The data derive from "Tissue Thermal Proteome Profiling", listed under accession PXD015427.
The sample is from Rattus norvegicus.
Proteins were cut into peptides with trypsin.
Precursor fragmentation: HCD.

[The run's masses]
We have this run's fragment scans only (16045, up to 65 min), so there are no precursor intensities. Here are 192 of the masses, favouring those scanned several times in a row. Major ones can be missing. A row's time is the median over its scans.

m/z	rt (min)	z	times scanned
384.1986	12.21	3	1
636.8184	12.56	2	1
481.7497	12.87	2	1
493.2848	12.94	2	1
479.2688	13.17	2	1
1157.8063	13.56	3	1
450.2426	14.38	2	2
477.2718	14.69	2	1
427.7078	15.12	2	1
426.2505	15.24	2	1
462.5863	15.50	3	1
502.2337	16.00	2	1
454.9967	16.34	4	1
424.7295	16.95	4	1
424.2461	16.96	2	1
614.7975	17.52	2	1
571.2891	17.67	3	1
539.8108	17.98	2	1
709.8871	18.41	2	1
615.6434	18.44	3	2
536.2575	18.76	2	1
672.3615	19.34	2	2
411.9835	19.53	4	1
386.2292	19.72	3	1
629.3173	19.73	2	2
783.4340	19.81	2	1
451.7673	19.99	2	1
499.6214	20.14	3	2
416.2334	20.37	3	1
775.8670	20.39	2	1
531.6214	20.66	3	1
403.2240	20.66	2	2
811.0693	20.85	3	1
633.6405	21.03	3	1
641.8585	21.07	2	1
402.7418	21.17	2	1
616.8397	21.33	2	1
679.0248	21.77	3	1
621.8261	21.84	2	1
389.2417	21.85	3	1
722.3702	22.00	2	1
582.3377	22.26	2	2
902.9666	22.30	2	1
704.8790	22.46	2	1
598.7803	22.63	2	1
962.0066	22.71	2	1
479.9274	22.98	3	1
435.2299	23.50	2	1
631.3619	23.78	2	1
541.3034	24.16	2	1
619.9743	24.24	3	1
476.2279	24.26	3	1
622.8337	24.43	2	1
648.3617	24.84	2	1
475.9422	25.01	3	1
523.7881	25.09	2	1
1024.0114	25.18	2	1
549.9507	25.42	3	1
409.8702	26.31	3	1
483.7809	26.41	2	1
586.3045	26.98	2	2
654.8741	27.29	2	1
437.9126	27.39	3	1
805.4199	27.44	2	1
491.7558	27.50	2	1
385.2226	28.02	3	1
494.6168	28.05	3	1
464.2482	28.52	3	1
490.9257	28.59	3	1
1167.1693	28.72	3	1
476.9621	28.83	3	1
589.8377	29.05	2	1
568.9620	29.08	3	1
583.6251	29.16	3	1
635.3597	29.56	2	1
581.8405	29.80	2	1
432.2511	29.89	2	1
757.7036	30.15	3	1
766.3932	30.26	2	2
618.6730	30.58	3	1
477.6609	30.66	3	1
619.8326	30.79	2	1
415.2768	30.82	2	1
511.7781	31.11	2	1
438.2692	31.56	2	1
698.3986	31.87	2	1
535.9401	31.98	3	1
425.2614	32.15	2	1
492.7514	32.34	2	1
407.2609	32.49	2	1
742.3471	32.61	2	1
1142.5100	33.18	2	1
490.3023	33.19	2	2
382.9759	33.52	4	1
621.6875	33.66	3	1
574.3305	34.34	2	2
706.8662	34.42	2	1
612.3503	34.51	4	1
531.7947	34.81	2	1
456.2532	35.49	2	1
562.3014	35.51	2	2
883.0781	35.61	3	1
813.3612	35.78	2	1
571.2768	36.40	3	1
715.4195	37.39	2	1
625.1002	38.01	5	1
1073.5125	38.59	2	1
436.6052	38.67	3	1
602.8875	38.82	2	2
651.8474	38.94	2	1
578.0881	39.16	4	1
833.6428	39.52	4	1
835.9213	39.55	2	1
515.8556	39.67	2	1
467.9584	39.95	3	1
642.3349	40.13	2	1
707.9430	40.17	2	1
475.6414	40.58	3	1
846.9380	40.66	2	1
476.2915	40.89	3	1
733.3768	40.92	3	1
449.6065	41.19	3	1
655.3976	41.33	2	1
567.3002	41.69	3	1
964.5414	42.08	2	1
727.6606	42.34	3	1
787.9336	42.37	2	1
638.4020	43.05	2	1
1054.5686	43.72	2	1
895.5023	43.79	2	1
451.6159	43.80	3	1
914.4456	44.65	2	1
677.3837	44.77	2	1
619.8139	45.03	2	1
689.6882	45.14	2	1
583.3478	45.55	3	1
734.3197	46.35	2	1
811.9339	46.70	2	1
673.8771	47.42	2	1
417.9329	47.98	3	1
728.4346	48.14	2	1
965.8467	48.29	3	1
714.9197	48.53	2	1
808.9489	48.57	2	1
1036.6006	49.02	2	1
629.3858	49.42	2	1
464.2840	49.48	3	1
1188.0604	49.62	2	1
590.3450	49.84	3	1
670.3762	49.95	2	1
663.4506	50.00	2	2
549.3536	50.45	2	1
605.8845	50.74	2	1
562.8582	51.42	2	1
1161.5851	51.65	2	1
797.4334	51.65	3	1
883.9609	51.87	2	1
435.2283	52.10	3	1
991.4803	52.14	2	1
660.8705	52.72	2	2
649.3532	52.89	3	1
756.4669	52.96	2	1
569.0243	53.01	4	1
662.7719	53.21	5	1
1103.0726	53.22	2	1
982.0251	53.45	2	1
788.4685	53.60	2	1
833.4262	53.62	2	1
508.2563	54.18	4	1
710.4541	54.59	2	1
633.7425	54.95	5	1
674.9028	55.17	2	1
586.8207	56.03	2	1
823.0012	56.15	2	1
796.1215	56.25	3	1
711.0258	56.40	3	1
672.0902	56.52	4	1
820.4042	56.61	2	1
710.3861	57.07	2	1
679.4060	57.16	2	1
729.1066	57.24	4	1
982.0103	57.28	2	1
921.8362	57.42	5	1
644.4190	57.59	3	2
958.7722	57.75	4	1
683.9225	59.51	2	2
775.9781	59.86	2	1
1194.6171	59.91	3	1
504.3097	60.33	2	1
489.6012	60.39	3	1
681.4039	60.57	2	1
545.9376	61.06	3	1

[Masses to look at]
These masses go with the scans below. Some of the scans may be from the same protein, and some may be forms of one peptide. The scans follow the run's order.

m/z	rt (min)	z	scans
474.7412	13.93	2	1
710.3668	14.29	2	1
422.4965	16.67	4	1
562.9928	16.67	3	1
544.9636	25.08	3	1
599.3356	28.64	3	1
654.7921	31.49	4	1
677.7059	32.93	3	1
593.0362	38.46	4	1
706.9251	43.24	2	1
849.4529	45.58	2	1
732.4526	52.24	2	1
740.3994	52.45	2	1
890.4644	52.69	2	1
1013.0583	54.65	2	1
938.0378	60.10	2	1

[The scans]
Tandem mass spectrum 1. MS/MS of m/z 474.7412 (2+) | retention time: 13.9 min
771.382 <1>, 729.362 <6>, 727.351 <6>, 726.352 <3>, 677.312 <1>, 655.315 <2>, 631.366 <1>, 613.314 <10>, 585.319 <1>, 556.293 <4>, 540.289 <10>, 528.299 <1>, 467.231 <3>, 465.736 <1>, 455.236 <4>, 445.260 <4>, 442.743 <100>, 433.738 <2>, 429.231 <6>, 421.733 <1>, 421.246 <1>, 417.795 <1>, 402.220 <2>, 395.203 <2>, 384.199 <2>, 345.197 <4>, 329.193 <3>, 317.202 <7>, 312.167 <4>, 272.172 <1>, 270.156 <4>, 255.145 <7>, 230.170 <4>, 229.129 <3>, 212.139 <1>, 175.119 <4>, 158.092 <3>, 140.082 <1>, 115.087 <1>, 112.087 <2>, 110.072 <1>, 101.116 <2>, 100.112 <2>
Peak assignments: 175.119 y1, 272.172 y2, 329.193 y3, 345.197 b1, 402.220 b2, 677.312 b5, 158.092 y1-17, 255.145 y2-17, 312.167 y3-17, 540.289 y6-64, 556.293 b4-64, 613.314 b5-64, 317.202 a1, 445.260 a3, 442.743 prec-64(2+), 465.736 prec-18(2+), 112.087 immonium R-17, 230.170 whole tag
Candidates:
* [TMT6plex]-DGAM[Oxidation]GPR	99%

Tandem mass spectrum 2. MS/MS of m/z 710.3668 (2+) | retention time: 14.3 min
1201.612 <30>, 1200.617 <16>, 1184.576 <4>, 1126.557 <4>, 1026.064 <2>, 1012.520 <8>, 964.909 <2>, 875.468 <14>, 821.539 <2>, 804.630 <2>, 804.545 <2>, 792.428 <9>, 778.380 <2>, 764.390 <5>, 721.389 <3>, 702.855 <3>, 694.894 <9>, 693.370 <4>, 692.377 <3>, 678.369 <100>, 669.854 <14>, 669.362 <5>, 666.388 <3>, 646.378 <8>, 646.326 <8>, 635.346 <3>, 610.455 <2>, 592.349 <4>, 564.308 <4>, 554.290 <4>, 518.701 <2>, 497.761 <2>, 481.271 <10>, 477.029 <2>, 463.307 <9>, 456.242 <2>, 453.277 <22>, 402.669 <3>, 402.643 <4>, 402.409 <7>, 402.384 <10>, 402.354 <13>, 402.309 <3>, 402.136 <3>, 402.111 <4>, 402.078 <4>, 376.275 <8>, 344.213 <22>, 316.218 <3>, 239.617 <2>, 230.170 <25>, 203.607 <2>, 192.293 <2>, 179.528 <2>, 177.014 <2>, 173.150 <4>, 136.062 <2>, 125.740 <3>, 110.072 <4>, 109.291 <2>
Peak assignments: 376.275 y1, 463.307 y2, 592.349 y3, 721.389 y4, 792.428 y5, 344.213 b1, 481.271 b2, 875.468 y6-64, 1012.520 y7-64, 564.308 b3-64, 635.346 b4-64, 764.390 b5-64, 316.218 a1, 453.277 a2, 678.369 prec-64(2+), 110.072 immonium H, 230.170 whole tag
Candidates:
* [TMT6plex]-NHM[Oxidation]AEESK[TMT6plex]	99%

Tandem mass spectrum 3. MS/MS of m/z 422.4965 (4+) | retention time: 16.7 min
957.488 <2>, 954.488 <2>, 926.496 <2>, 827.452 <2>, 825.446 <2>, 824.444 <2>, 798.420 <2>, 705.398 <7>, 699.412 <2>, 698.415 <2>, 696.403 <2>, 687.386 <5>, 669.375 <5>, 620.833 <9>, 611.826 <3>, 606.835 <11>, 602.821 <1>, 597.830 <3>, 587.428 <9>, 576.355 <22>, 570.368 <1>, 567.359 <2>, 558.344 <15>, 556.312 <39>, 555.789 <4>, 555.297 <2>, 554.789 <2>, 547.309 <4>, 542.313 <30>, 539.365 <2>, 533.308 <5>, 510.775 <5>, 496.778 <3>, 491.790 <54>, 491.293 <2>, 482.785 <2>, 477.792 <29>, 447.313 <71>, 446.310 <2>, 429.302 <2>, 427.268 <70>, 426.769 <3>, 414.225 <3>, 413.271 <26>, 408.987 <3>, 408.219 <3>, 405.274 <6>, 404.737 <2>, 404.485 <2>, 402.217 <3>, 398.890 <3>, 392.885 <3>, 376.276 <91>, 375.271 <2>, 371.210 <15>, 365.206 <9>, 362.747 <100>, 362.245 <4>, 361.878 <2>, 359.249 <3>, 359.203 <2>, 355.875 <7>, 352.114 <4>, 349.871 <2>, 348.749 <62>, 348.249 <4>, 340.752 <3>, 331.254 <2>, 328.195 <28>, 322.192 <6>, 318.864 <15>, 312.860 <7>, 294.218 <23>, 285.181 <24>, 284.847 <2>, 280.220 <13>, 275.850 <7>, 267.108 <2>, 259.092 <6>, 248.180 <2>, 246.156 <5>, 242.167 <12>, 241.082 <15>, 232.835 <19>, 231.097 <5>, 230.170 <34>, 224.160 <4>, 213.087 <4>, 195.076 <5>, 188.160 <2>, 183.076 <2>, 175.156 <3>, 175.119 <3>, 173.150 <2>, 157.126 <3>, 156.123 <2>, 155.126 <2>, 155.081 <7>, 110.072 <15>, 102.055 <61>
Peak assignments: 376.276 y1, 447.313 y2, 224.160 y2(2+), 576.355 y3, 705.398 y4, 587.428 b1, 294.218 b1(2+), 362.747 b2(2+), 242.167 b2(3+), 427.268 b3(2+), 285.181 b3(3+), 491.790 b4(2+), 328.195 b4(3+), 556.312 b5(2+), 371.210 b5(3+), 620.833 b6(2+), 414.225 b6(3+), 359.249 y1-17, 429.302 y2-18, 558.344 y3-18, 687.386 y4-18, 482.785 b4-18(2+), 547.309 b5-18(2+), 611.826 b6-18(2+), 231.097 int. EE-28, 241.082 int. EE-18, 259.092 int. EE, 267.108 int. HE, 102.055 immonium E, 110.072 immonium H, 230.170 whole tag
Candidates:
* [TMT6plex]-K[TMT6plex]HEEEEAK[TMT6plex]	99%

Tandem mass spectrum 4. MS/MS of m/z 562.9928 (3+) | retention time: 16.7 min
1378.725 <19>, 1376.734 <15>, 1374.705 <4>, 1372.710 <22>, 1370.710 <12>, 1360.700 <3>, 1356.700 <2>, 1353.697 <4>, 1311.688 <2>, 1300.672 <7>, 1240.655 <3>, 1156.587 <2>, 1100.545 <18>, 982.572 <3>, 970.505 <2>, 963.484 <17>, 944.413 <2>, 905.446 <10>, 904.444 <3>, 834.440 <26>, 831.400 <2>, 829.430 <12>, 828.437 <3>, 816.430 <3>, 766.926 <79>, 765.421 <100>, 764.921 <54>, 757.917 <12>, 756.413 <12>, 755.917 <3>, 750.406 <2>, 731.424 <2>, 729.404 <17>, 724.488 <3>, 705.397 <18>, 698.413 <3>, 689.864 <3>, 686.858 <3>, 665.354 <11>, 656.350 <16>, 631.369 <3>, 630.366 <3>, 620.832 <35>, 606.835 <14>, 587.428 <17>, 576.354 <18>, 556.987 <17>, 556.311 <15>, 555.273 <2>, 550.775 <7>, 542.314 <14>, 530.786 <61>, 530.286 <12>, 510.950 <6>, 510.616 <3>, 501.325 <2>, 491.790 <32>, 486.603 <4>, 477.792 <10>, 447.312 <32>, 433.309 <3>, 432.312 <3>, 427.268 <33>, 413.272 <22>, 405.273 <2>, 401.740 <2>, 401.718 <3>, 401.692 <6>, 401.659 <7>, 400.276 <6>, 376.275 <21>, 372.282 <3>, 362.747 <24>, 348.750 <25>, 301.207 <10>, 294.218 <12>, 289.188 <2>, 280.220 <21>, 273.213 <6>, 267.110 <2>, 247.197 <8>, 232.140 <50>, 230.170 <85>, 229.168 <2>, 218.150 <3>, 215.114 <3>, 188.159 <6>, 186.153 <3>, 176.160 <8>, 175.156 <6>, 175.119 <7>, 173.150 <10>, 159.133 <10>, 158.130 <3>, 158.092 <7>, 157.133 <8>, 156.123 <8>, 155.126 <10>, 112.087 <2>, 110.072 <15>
The same neutral mass as scan 3, in a different charge state and at about the same time. Shared peaks include scan 3's b3(2+), b4(2+), b5(2+), b6(2+), y1, y2, y3 and y4.
Peak assignments: 376.275 y1, 447.312 y2, 576.354 y3, 705.397 y4, 834.440 y5, 963.484 y6, 1100.545 y7, 550.775 y7(2+), 587.428 b1, 294.218 b1(2+), 724.488 b2, 362.747 b2(2+), 427.268 b3(2+), 982.572 b4, 491.790 b4(2+), 556.311 b5(2+), 1240.655 b6, 620.832 b6(2+), 1311.688 b7, 656.350 b7(2+), 816.430 y5-18, 556.987 prec-18(3+), 110.072 immonium H, 230.170 whole tag
Candidates:
* [TMT6plex]-K[TMT6plex]HEEEEAK[TMT6plex]	99%

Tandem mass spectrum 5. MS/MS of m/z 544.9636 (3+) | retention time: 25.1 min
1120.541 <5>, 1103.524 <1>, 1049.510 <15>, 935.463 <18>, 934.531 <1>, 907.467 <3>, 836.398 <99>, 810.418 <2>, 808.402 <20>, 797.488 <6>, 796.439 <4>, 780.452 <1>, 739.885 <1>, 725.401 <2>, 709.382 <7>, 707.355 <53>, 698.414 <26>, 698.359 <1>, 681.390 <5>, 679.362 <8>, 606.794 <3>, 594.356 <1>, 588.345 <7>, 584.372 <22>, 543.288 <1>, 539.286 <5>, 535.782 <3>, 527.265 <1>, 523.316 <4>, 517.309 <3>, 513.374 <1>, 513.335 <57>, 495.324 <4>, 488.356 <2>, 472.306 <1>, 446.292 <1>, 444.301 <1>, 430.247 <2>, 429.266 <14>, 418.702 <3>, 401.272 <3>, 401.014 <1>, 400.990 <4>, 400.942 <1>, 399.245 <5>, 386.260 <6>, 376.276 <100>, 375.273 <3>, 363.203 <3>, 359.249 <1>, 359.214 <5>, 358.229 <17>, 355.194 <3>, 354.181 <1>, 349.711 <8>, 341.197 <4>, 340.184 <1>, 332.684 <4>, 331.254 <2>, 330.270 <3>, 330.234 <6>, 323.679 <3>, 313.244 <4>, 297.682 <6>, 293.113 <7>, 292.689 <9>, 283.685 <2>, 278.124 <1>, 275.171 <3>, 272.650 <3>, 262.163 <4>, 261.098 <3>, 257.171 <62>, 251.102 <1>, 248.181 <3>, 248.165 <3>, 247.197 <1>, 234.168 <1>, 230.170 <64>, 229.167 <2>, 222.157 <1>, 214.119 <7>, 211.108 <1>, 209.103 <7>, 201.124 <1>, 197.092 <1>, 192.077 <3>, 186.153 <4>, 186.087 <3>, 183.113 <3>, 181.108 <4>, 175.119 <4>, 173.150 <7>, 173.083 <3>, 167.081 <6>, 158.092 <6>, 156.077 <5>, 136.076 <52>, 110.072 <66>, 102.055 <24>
Peak assignments: 376.276 y1, 513.335 y2, 257.171 y2(2+), 584.372 y3, 292.689 y3(2+), 698.414 y4, 349.711 y4(2+), 797.488 y5, 399.245 y5(2+), 358.229 b1, 429.266 b2, 707.355 b4, 836.398 b5, 935.463 b6, 1049.510 b7, 1120.541 b8, 359.249 y1-17, 495.324 y2-18, 681.390 y4-17, 341.197 y4-17(2+), 780.452 y5-17, 527.265 b3-17, 1103.524 b8-17, 330.234 a1, 401.272 a2, 679.362 a4, 808.402 a5, 907.467 a6, 539.286 prec-17(3+), 158.092 int. NA-28, 181.108 int. AH-28, 186.087 int. NA, 209.103 int. AH, 214.119 int. VN, 293.113 int. YE, 102.055 immonium E, 110.072 immonium H, 136.076 immonium Y, 230.170 whole tag
Candidates:
* [TMT6plex]-QADYEVNAHK[TMT6plex]	99%

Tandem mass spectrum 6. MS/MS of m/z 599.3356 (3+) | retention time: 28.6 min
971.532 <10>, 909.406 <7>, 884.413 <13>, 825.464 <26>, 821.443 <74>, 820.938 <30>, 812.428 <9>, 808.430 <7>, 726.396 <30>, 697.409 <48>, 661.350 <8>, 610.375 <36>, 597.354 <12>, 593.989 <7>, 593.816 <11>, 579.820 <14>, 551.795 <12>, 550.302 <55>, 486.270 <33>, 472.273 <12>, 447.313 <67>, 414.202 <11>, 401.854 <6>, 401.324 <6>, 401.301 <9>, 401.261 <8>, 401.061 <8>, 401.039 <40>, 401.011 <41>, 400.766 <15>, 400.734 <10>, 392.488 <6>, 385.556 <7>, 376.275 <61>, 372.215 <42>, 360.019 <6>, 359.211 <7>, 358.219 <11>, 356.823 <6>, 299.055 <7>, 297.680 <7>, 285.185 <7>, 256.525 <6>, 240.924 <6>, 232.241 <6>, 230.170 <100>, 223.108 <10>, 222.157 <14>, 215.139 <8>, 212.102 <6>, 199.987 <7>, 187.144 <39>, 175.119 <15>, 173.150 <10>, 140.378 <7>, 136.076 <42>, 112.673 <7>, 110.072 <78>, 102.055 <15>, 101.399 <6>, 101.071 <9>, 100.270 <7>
Peak assignments: 376.275 y1, 447.313 y2, 610.375 y3, 697.409 y4, 825.464 y5, 359.211 b1, 372.215 b4(2+), 971.532 b6, 486.270 b6(2+), 550.302 b7(2+), 593.816 b8(2+), 808.430 y5-17, 597.354 b3-17, 726.396 b4-17, 101.071 immonium Q, 102.055 immonium E, 136.076 immonium Y, 230.170 whole tag
Candidates:
* [TMT6plex]-ERVEVEQSYAK[TMT6plex]	99%

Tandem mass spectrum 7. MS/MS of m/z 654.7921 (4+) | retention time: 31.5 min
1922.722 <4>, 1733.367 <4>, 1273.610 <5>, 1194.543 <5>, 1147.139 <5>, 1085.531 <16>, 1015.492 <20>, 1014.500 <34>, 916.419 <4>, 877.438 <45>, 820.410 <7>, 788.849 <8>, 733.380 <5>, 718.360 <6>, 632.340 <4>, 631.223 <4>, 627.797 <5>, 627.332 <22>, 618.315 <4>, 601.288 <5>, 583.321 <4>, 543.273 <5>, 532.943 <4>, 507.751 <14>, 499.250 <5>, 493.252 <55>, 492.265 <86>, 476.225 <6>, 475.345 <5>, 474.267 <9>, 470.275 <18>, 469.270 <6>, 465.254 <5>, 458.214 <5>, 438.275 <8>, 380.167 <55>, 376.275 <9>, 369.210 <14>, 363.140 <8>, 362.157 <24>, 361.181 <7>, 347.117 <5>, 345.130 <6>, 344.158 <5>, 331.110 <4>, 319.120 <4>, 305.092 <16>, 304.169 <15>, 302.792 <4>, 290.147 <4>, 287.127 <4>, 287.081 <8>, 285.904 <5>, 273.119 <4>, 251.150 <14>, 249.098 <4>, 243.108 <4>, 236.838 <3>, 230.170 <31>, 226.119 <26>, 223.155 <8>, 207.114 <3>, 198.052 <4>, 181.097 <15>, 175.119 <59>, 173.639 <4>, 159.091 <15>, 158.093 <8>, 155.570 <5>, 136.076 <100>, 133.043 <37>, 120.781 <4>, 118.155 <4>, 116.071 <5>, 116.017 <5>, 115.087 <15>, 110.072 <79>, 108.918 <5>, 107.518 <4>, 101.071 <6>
Peak assignments: 175.119 y1, 290.147 y2, 361.181 y3, 181.097 y3(2+), 474.267 y4, 632.340 y6, 733.380 y7, 820.410 y8, 877.438 y9, 1014.500 y10, 507.751 y10(2+), 1085.531 y11, 543.273 y11(2+), 243.108 b2, 380.167 b3, 493.252 b4, 718.360 b6, 158.093 y1-17, 273.119 y2-17, 344.158 y3-17, 627.797 y12-17(2+), 362.157 b3-18, 363.140 b3-17, 476.225 b4-17, 465.254 a4, 223.155 int. HI-28, 226.119 int. PQ, 251.150 int. HI, 287.081 int. C[Carbamidomethyl]GS-18, 305.092 int. C[Carbamidomethyl]GS, 319.120 int. C[Carbamidomethyl]W-28, 347.117 int. C[Carbamidomethyl]W, 101.071 immonium Q, 110.072 immonium H, 133.043 immonium C(cam), 136.076 immonium Y, 159.091 immonium W
Candidates:
* NQHIPQYC[Carbamidomethyl]GSC[Carbamidomethyl]WAHGSTSALADR	99%

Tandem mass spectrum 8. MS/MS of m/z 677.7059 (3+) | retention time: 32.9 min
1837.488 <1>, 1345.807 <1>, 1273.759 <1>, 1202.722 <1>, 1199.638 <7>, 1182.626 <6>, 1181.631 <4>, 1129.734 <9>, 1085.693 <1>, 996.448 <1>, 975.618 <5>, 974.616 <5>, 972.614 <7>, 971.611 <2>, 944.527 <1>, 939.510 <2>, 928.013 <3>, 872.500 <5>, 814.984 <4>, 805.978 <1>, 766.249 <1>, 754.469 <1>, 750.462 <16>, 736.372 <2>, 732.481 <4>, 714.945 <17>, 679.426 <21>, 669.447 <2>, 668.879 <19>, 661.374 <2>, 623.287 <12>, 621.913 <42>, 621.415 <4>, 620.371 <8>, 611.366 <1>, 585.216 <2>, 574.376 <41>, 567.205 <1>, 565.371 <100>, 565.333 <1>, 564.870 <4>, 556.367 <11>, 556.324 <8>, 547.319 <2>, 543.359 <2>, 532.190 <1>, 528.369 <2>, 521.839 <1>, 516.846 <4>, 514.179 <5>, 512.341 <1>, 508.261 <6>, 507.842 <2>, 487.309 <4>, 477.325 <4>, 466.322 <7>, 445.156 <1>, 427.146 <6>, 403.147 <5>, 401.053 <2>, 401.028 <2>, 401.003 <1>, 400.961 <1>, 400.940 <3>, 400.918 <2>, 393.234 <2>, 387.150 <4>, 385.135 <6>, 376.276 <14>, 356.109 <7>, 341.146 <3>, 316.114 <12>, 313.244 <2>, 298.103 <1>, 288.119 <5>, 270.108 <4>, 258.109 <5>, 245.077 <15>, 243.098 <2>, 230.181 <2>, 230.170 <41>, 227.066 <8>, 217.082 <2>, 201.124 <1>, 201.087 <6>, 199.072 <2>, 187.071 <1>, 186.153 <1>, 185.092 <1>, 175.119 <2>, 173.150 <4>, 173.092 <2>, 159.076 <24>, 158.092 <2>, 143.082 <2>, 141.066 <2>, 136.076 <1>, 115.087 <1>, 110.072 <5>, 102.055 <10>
Peak assignments: 376.276 y1, 477.325 y2, 574.376 y3, 466.322 y4(2+), 516.846 y5(2+), 1129.734 y6, 565.371 y6(2+), 621.913 y7(2+), 679.426 y8(2+), 714.945 y9(2+), 750.462 y10(2+), 814.984 y11(2+), 872.500 y12(2+), 159.076 b2, 288.119 b3, 403.147 b4, 532.190 b5, 556.367 y3-18, 507.842 y5-18(2+), 805.978 y11-18(2+), 928.013 y13-18(2+), 141.066 b2-18, 270.108 b3-18, 385.135 b4-18, 514.179 b5-18, 585.216 b6-18, 115.087 int. AA-28, 143.082 int. AA, 173.092 int. AE-28, 187.071 int. AD, 201.087 int. AE, 217.082 int. ED-28, 227.066 int. ED-18, 245.077 int. ED, 258.109 int. AAD, 298.103 int. AED-18, 316.114 int. AED, 387.150 int. DEAA, 445.156 int. AEDE, 669.447 int. LPTK[TMT6plex], 754.469 int. PTK[TMT6plex]PT, 102.055 immonium E, 230.170 whole tag
Candidates:
* SAEDEAADLPTK[TMT6plex]PTK[TMT6plex]	99%

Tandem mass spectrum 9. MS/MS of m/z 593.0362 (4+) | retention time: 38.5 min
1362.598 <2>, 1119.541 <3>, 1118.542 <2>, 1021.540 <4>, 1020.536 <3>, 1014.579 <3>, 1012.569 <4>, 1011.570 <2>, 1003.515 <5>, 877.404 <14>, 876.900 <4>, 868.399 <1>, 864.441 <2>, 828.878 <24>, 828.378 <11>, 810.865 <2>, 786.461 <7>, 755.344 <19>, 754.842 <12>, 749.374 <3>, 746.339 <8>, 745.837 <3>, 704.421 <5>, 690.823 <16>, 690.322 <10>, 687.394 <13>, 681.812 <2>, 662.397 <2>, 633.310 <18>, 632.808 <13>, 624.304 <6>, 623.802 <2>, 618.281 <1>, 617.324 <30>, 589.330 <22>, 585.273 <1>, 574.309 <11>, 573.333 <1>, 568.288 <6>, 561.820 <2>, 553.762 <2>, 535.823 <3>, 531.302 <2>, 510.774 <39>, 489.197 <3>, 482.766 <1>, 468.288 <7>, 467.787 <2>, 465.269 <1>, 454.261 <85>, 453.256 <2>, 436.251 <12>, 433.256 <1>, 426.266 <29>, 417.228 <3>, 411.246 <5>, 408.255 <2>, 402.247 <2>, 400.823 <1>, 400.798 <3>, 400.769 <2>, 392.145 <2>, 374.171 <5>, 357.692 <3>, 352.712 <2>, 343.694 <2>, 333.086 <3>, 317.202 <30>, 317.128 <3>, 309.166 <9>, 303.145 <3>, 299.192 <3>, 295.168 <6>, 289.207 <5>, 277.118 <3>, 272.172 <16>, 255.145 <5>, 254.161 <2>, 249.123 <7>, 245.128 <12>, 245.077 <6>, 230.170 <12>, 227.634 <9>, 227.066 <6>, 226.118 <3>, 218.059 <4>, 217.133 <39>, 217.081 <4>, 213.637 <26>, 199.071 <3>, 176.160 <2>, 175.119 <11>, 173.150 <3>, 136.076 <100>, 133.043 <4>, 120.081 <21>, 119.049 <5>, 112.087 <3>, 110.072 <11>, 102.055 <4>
Peak assignments: 175.119 y1, 272.172 y2, 704.421 y5, 352.712 y5(2+), 402.247 y6(2+), 1020.536 y8, 510.774 y8(2+), 568.288 y9(2+), 632.808 y10(2+), 690.322 y11(2+), 754.842 y12(2+), 828.378 y13(2+), 876.900 y14(2+), 317.202 b1, 454.261 b2, 227.634 b2(2+), 617.324 b3, 309.166 b3(2+), 357.692 b4(2+), 254.161 y2-18, 255.145 y2-17, 411.246 y3-17, 574.309 y4-17, 687.394 y5-17, 786.461 y6-17, 1003.515 y8-17, 1118.542 y9-17, 623.802 y10-18(2+), 1362.598 y11-17, 681.812 y11-17(2+), 745.837 y12-18(2+), 436.251 b2-18, 289.207 a1, 426.266 a2, 589.330 a3, 217.081 int. ED-28, 217.133 int. PF-28, 218.059 int. GC[Carbamidomethyl], 227.066 int. ED-18, 245.077 int. ED, 245.128 int. PF, 249.123 int. FE-28, 277.118 int. FE, 317.128 int. GC[Carbamidomethyl]V, 333.086 int. DGC[Carbamidomethyl], 374.171 int. PFE, 392.145 int. FED, 433.256 int. IYR, 489.197 int. PFED, 102.055 immonium E, 110.072 immonium H, 112.087 immonium R-17, 120.081 immonium F, 133.043 immonium C(cam), 136.076 immonium Y, 230.170 whole tag, 633.310 y10(2+)+i, 690.823 y11(2+)+i, 755.344 y12(2+)+i, 1021.540 y8+i, 1119.541 y9-17+i
Candidates:
* [TMT6plex]-SHYPFEDEDGC[Carbamidomethyl]VIYRPR	99%

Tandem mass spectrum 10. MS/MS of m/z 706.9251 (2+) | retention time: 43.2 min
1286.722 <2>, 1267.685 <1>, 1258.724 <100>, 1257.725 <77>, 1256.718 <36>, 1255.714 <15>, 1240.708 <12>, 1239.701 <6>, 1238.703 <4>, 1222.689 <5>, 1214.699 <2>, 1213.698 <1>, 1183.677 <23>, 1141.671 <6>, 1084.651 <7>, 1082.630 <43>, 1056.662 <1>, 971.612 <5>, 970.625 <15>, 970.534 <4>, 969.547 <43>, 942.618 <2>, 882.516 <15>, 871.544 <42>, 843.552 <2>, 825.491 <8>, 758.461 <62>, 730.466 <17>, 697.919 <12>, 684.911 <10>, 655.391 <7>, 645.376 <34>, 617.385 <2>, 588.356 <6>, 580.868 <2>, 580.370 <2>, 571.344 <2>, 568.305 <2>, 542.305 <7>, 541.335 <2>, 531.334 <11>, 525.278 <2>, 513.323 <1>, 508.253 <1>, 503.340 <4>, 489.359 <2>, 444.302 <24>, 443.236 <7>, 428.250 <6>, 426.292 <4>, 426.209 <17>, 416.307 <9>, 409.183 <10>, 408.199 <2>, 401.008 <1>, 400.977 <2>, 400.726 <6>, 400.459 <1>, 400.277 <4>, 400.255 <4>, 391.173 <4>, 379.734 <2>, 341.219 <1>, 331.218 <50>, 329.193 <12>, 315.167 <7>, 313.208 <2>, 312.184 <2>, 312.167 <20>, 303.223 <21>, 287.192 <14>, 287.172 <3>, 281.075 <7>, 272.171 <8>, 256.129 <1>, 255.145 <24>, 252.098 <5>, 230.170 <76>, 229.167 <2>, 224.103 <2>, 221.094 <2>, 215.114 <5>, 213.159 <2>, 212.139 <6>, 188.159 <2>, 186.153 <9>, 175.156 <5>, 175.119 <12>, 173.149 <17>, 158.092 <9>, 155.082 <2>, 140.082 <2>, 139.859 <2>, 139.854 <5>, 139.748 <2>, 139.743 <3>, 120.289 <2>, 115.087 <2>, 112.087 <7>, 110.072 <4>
Peak assignments: 175.119 y1, 272.171 y2, 329.193 y3, 443.236 y4, 542.305 y5, 655.391 y6, 825.491 y8, 882.516 y9, 969.547 y10, 1082.630 y11, 331.218 b1, 444.302 b2, 531.334 b3, 588.356 b4, 645.376 b5, 758.461 b6, 871.544 b7, 1084.651 b9, 1141.671 b10, 158.092 y1-17, 255.145 y2-17, 312.167 y3-17, 426.209 y4-17, 525.278 y5-17, 426.292 b2-18, 513.323 b3-18, 303.223 a1, 416.307 a2, 503.340 a3, 617.385 a5, 730.466 a6, 843.552 a7, 1056.662 a9, 697.919 prec-18(2+), 155.082 int. GP, 213.159 int. IV, 315.167 int. LSGG, 341.219 int. GGII, 112.087 immonium R-17, 230.170 whole tag
Candidates:
* [TMT6plex]-TLSGGIIVNGPR	99%

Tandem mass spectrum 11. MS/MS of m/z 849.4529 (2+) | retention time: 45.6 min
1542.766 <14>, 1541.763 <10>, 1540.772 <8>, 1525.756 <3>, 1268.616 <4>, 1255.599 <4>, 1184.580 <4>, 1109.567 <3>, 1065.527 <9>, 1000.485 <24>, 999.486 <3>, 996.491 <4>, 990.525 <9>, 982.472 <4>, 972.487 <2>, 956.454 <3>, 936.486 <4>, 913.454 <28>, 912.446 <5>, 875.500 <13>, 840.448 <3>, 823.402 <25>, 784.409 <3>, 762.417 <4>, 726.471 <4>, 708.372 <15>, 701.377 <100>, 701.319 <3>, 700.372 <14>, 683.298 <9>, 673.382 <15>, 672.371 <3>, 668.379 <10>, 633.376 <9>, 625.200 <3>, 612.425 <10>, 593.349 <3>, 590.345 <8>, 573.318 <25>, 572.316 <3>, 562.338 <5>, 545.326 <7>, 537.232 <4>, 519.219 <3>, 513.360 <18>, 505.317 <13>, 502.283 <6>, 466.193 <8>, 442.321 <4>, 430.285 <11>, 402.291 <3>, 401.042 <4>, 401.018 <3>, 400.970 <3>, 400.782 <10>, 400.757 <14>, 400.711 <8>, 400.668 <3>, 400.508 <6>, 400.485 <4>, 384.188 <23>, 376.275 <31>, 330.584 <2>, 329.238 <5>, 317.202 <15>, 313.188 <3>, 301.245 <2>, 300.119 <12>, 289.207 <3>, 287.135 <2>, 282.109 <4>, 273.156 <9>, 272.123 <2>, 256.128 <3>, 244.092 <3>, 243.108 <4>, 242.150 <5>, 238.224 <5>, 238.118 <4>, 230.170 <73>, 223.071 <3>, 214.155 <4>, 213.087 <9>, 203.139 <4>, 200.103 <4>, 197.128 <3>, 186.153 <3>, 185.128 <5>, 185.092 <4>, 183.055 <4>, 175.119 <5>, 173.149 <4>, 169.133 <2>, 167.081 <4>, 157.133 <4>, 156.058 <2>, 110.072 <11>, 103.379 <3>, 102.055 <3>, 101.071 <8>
Peak assignments: 376.275 y1, 505.317 y2, 562.338 y3, 633.376 y4, 762.417 y5, 875.500 y6, 990.525 y7, 1268.616 y9, 317.202 b1, 430.285 b2, 593.349 b3, 708.372 b4, 823.402 b5, 936.486 b6, 1065.527 b7, 289.207 a1, 402.291 a2, 840.448 prec-18(2+), 102.055 immonium E, 230.170 whole tag
Candidates:
* [TMT6plex]-SLYDDIEAGEK[TMT6plex]	99%

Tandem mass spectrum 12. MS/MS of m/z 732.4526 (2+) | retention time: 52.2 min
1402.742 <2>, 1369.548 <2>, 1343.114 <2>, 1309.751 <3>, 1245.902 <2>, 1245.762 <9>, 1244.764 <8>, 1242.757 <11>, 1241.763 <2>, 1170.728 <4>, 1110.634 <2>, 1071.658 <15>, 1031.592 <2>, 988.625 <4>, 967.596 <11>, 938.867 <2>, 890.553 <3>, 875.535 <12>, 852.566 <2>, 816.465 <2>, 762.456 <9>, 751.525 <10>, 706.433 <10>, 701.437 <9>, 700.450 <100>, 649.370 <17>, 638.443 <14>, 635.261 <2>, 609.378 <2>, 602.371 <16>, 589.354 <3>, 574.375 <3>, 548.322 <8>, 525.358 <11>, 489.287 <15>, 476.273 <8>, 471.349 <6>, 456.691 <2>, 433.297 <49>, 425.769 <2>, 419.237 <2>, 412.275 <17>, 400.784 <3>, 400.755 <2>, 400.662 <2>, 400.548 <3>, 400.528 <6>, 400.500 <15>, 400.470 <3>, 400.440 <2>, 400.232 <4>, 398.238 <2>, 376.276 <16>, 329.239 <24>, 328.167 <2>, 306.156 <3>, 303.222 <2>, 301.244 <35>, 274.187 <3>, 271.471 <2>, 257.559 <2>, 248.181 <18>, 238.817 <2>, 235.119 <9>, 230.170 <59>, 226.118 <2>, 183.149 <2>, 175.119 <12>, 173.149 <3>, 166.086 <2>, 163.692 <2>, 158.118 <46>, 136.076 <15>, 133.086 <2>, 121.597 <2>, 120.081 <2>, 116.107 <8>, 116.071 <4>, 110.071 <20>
Peak assignments: 376.276 y1, 433.297 y2, 548.322 y3, 649.370 y4, 762.456 y5, 875.535 y6, 988.625 y7, 329.239 b1, 476.273 b2, 589.354 b3, 1031.592 b7, 1071.658 y8-64, 412.275 b2-64, 525.358 b3-64, 638.443 b4-64, 751.525 b5-64, 967.596 b7-64, 301.244 a1, 700.450 prec-64(2+), 230.170 whole tag
Candidates:
* [TMT6plex]-VM[Oxidation]ILITDGK[TMT6plex]	99%

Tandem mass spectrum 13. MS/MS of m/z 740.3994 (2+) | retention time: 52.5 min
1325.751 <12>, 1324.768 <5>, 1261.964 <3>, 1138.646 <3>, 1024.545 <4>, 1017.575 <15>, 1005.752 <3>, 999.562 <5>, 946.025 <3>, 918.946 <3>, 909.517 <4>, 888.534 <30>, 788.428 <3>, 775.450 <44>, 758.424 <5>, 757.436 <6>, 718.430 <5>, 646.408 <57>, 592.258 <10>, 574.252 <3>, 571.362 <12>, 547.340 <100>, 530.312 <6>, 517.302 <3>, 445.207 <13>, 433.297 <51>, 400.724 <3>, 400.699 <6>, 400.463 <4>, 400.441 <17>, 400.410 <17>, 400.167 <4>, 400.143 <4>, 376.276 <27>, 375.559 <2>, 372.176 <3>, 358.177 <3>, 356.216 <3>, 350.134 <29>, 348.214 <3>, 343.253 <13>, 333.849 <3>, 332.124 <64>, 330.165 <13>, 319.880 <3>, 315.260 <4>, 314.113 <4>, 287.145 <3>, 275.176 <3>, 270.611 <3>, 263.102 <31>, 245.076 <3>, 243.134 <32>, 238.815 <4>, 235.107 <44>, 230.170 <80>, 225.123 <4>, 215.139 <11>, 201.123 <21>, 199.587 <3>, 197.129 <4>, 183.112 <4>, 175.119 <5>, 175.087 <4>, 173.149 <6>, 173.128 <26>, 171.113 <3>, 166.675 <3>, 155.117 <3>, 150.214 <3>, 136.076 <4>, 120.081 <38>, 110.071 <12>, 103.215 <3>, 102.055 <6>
Peak assignments: 376.276 y1, 433.297 y2, 547.340 y3, 646.408 y4, 775.450 y5, 888.534 y6, 1017.575 y7, 263.102 b2, 350.134 b3, 592.258 b5, 530.312 y3-17, 757.436 y5-18, 758.424 y5-17, 999.562 y7-18, 332.124 b3-18, 445.207 b4-18, 574.252 b5-18, 235.107 a2, 173.128 int. SL-28, 183.112 int. SL-18, 201.123 int. SL, 215.139 int. LE-28, 225.123 int. LE-18, 243.134 int. LE, 330.165 int. SLE, 356.216 int. LEL, 372.176 int. ELE, 102.055 immonium E, 120.081 immonium F, 230.170 whole tag
Candidates:
* DFSLELEVNGK[TMT6plex]	99%

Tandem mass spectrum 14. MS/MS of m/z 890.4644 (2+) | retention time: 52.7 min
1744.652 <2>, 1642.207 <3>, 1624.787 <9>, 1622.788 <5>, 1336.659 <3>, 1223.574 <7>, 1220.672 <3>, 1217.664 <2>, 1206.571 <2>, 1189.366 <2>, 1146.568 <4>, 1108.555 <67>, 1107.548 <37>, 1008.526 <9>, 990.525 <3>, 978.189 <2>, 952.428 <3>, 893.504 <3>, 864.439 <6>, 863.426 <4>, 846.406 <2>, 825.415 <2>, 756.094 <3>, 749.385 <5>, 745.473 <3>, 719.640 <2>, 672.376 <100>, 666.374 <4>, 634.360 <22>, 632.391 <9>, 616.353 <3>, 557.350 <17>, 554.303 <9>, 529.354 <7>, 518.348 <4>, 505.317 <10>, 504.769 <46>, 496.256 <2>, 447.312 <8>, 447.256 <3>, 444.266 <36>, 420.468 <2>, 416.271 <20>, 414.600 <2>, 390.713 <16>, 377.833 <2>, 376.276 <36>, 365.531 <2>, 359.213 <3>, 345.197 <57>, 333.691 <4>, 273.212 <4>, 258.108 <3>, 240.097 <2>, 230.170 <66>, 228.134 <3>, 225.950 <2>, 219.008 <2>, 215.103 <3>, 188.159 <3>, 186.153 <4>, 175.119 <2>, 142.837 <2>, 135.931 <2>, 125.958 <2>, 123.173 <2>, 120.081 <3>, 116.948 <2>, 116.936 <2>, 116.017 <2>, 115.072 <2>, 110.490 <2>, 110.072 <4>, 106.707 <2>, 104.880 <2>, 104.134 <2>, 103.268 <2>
Peak assignments: 376.276 y1, 505.317 y2, 634.360 y3, 749.385 y4, 863.426 y5, 1107.548 y7, 345.197 b1, 444.266 b2, 557.350 b3, 672.376 b4, 616.353 y3-18, 846.406 y5-17, 416.271 a2, 529.354 a3, 120.081 immonium F, 230.170 whole tag, 1108.555 y7+i
Candidates:
* [TMT6plex]-DVLDPFNDEEK[TMT6plex] isolated at M+1	99%

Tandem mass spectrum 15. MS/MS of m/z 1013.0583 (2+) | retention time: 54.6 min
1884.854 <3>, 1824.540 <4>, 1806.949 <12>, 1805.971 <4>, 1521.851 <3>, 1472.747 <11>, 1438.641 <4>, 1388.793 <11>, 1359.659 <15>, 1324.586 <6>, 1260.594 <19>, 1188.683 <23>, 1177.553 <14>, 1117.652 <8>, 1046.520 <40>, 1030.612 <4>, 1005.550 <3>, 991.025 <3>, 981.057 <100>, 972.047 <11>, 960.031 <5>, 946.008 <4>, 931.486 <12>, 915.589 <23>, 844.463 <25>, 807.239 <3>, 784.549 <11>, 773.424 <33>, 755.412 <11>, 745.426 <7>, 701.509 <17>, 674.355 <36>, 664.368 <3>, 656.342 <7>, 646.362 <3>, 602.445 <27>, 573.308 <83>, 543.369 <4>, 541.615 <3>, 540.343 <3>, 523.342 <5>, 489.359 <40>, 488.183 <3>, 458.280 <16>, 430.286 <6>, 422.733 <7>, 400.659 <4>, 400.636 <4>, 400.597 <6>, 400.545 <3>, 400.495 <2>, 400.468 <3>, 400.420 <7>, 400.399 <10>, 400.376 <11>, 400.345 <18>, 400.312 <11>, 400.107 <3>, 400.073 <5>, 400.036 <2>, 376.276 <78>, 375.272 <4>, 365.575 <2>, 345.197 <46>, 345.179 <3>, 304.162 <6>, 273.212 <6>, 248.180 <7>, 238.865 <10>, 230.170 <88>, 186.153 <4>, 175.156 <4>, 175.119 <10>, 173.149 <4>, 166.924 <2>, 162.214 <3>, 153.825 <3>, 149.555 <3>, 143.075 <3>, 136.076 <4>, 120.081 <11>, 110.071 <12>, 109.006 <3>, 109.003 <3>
Peak assignments: 376.276 y1, 489.359 y2, 602.445 y3, 701.509 y4, 345.197 b1, 458.280 b2, 573.308 b3, 674.355 b4, 773.424 b5, 844.463 b6, 931.486 b7, 1046.520 b8, 1177.553 b9, 1324.586 b10, 784.549 y5-64, 915.589 y6-64, 1030.612 y7-64, 1117.652 y8-64, 1188.683 y9-64, 1388.793 y11-64, 656.342 b4-18, 755.412 b5-18, 1260.594 b10-64, 1359.659 b11-64, 1472.747 b12-64, 430.286 a2, 646.362 a4, 745.426 a5, 981.057 prec-64(2+), 230.170 whole tag
Candidates:
* [TMT6plex]-DLDTVASDMM[Oxidation]VLLK[TMT6plex]	95%

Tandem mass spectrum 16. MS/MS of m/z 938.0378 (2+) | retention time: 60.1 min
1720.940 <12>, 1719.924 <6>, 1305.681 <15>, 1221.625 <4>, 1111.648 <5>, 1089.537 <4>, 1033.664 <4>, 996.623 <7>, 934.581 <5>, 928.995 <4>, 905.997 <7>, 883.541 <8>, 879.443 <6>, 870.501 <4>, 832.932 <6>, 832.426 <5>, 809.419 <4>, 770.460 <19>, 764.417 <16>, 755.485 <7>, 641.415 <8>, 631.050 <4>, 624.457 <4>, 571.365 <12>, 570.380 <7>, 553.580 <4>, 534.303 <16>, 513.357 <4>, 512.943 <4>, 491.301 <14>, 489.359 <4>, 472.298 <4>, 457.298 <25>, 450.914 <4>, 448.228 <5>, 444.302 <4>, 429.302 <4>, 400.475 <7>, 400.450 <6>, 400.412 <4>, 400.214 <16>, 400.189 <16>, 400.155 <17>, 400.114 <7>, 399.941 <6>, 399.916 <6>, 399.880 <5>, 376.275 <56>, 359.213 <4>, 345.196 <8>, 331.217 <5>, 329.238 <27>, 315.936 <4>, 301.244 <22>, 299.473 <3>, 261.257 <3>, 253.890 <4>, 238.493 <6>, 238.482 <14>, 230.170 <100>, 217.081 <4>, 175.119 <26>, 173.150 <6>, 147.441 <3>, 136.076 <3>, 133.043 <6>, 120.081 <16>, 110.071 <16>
Peak assignments: 376.275 y1, 491.301 y2, 764.417 y4, 879.443 y5, 1305.681 y9, 329.238 b1, 457.298 b2, 570.380 b3, 641.415 b4, 770.460 b5, 883.541 b6, 996.623 b7, 1111.648 b8, 301.244 a1, 429.302 a2, 133.043 immonium C(cam), 230.170 whole tag
Candidates:
* [TMT6plex]-VQLAELIDC[Carbamidomethyl]LDK[TMT6plex]	99%

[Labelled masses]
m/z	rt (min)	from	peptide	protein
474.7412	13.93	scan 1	[TMT6plex]-DGAM[Oxidation]GPR	Col12a1
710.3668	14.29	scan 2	[TMT6plex]-NHM[Oxidation]AEESK[TMT6plex]	Trip10
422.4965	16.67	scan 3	[TMT6plex]-K[TMT6plex]HEEEEAK[TMT6plex]	Psma4
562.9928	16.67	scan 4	[TMT6plex]-K[TMT6plex]HEEEEAK[TMT6plex]	Psma4
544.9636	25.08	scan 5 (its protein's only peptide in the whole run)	[TMT6plex]-QADYEVNAHK[TMT6plex]	Mettl2 (rests on one peptide)
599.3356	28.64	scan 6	[TMT6plex]-ERVEVEQSYAK[TMT6plex]	Trip10
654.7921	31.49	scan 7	NQHIPQYC[Carbamidomethyl]GSC[Carbamidomethyl]WAHGSTSALADR	Ctsz
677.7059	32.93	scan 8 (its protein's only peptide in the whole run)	SAEDEAADLPTK[TMT6plex]PTK[TMT6plex]	Pcnp (rests on one peptide)
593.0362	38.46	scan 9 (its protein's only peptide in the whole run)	[TMT6plex]-SHYPFEDEDGC[Carbamidomethyl]VIYRPR	Mug6 (rests on one peptide)
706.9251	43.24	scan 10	[TMT6plex]-TLSGGIIVNGPR	Gbp2
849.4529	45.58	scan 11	[TMT6plex]-SLYDDIEAGEK[TMT6plex]	Col12a1
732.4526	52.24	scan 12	[TMT6plex]-VM[Oxidation]ILITDGK[TMT6plex]	Col12a1
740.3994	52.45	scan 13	DFSLELEVNGK[TMT6plex]	Gbp2
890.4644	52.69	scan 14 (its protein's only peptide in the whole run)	[TMT6plex]-DVLDPFNDEEK[TMT6plex] isolated at M+1	Ubn1 (rests on one peptide)
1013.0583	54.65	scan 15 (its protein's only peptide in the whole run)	[TMT6plex]-DLDTVASDMM[Oxidation]VLLK[TMT6plex]	Scpep1 (rests on one peptide)
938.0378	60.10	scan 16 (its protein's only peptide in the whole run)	[TMT6plex]-VQLAELIDC[Carbamidomethyl]LDK[TMT6plex]	Bptf (rests on one peptide)

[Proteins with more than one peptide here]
- Scans 1, 11 and 12: 3 peptides of Collagen type XII alpha 1 chain (Col12a1, A0A0G2KAJ7). These scans cover residues 544-552, 941-951 and 2848-2854 of its 3064 residues.
- Scans 2 and 6: 2 peptides of Cdc42-interacting protein 4 (Trip10, P97531). These scans cover residues 34-44 and 180-187 of its 547 residues.
- Scans 10 and 13: 2 peptides of Guanylate-binding protein 2 (Gbp2, Q63663). These scans cover residues 182-192 and 279-290 of its 589 residues.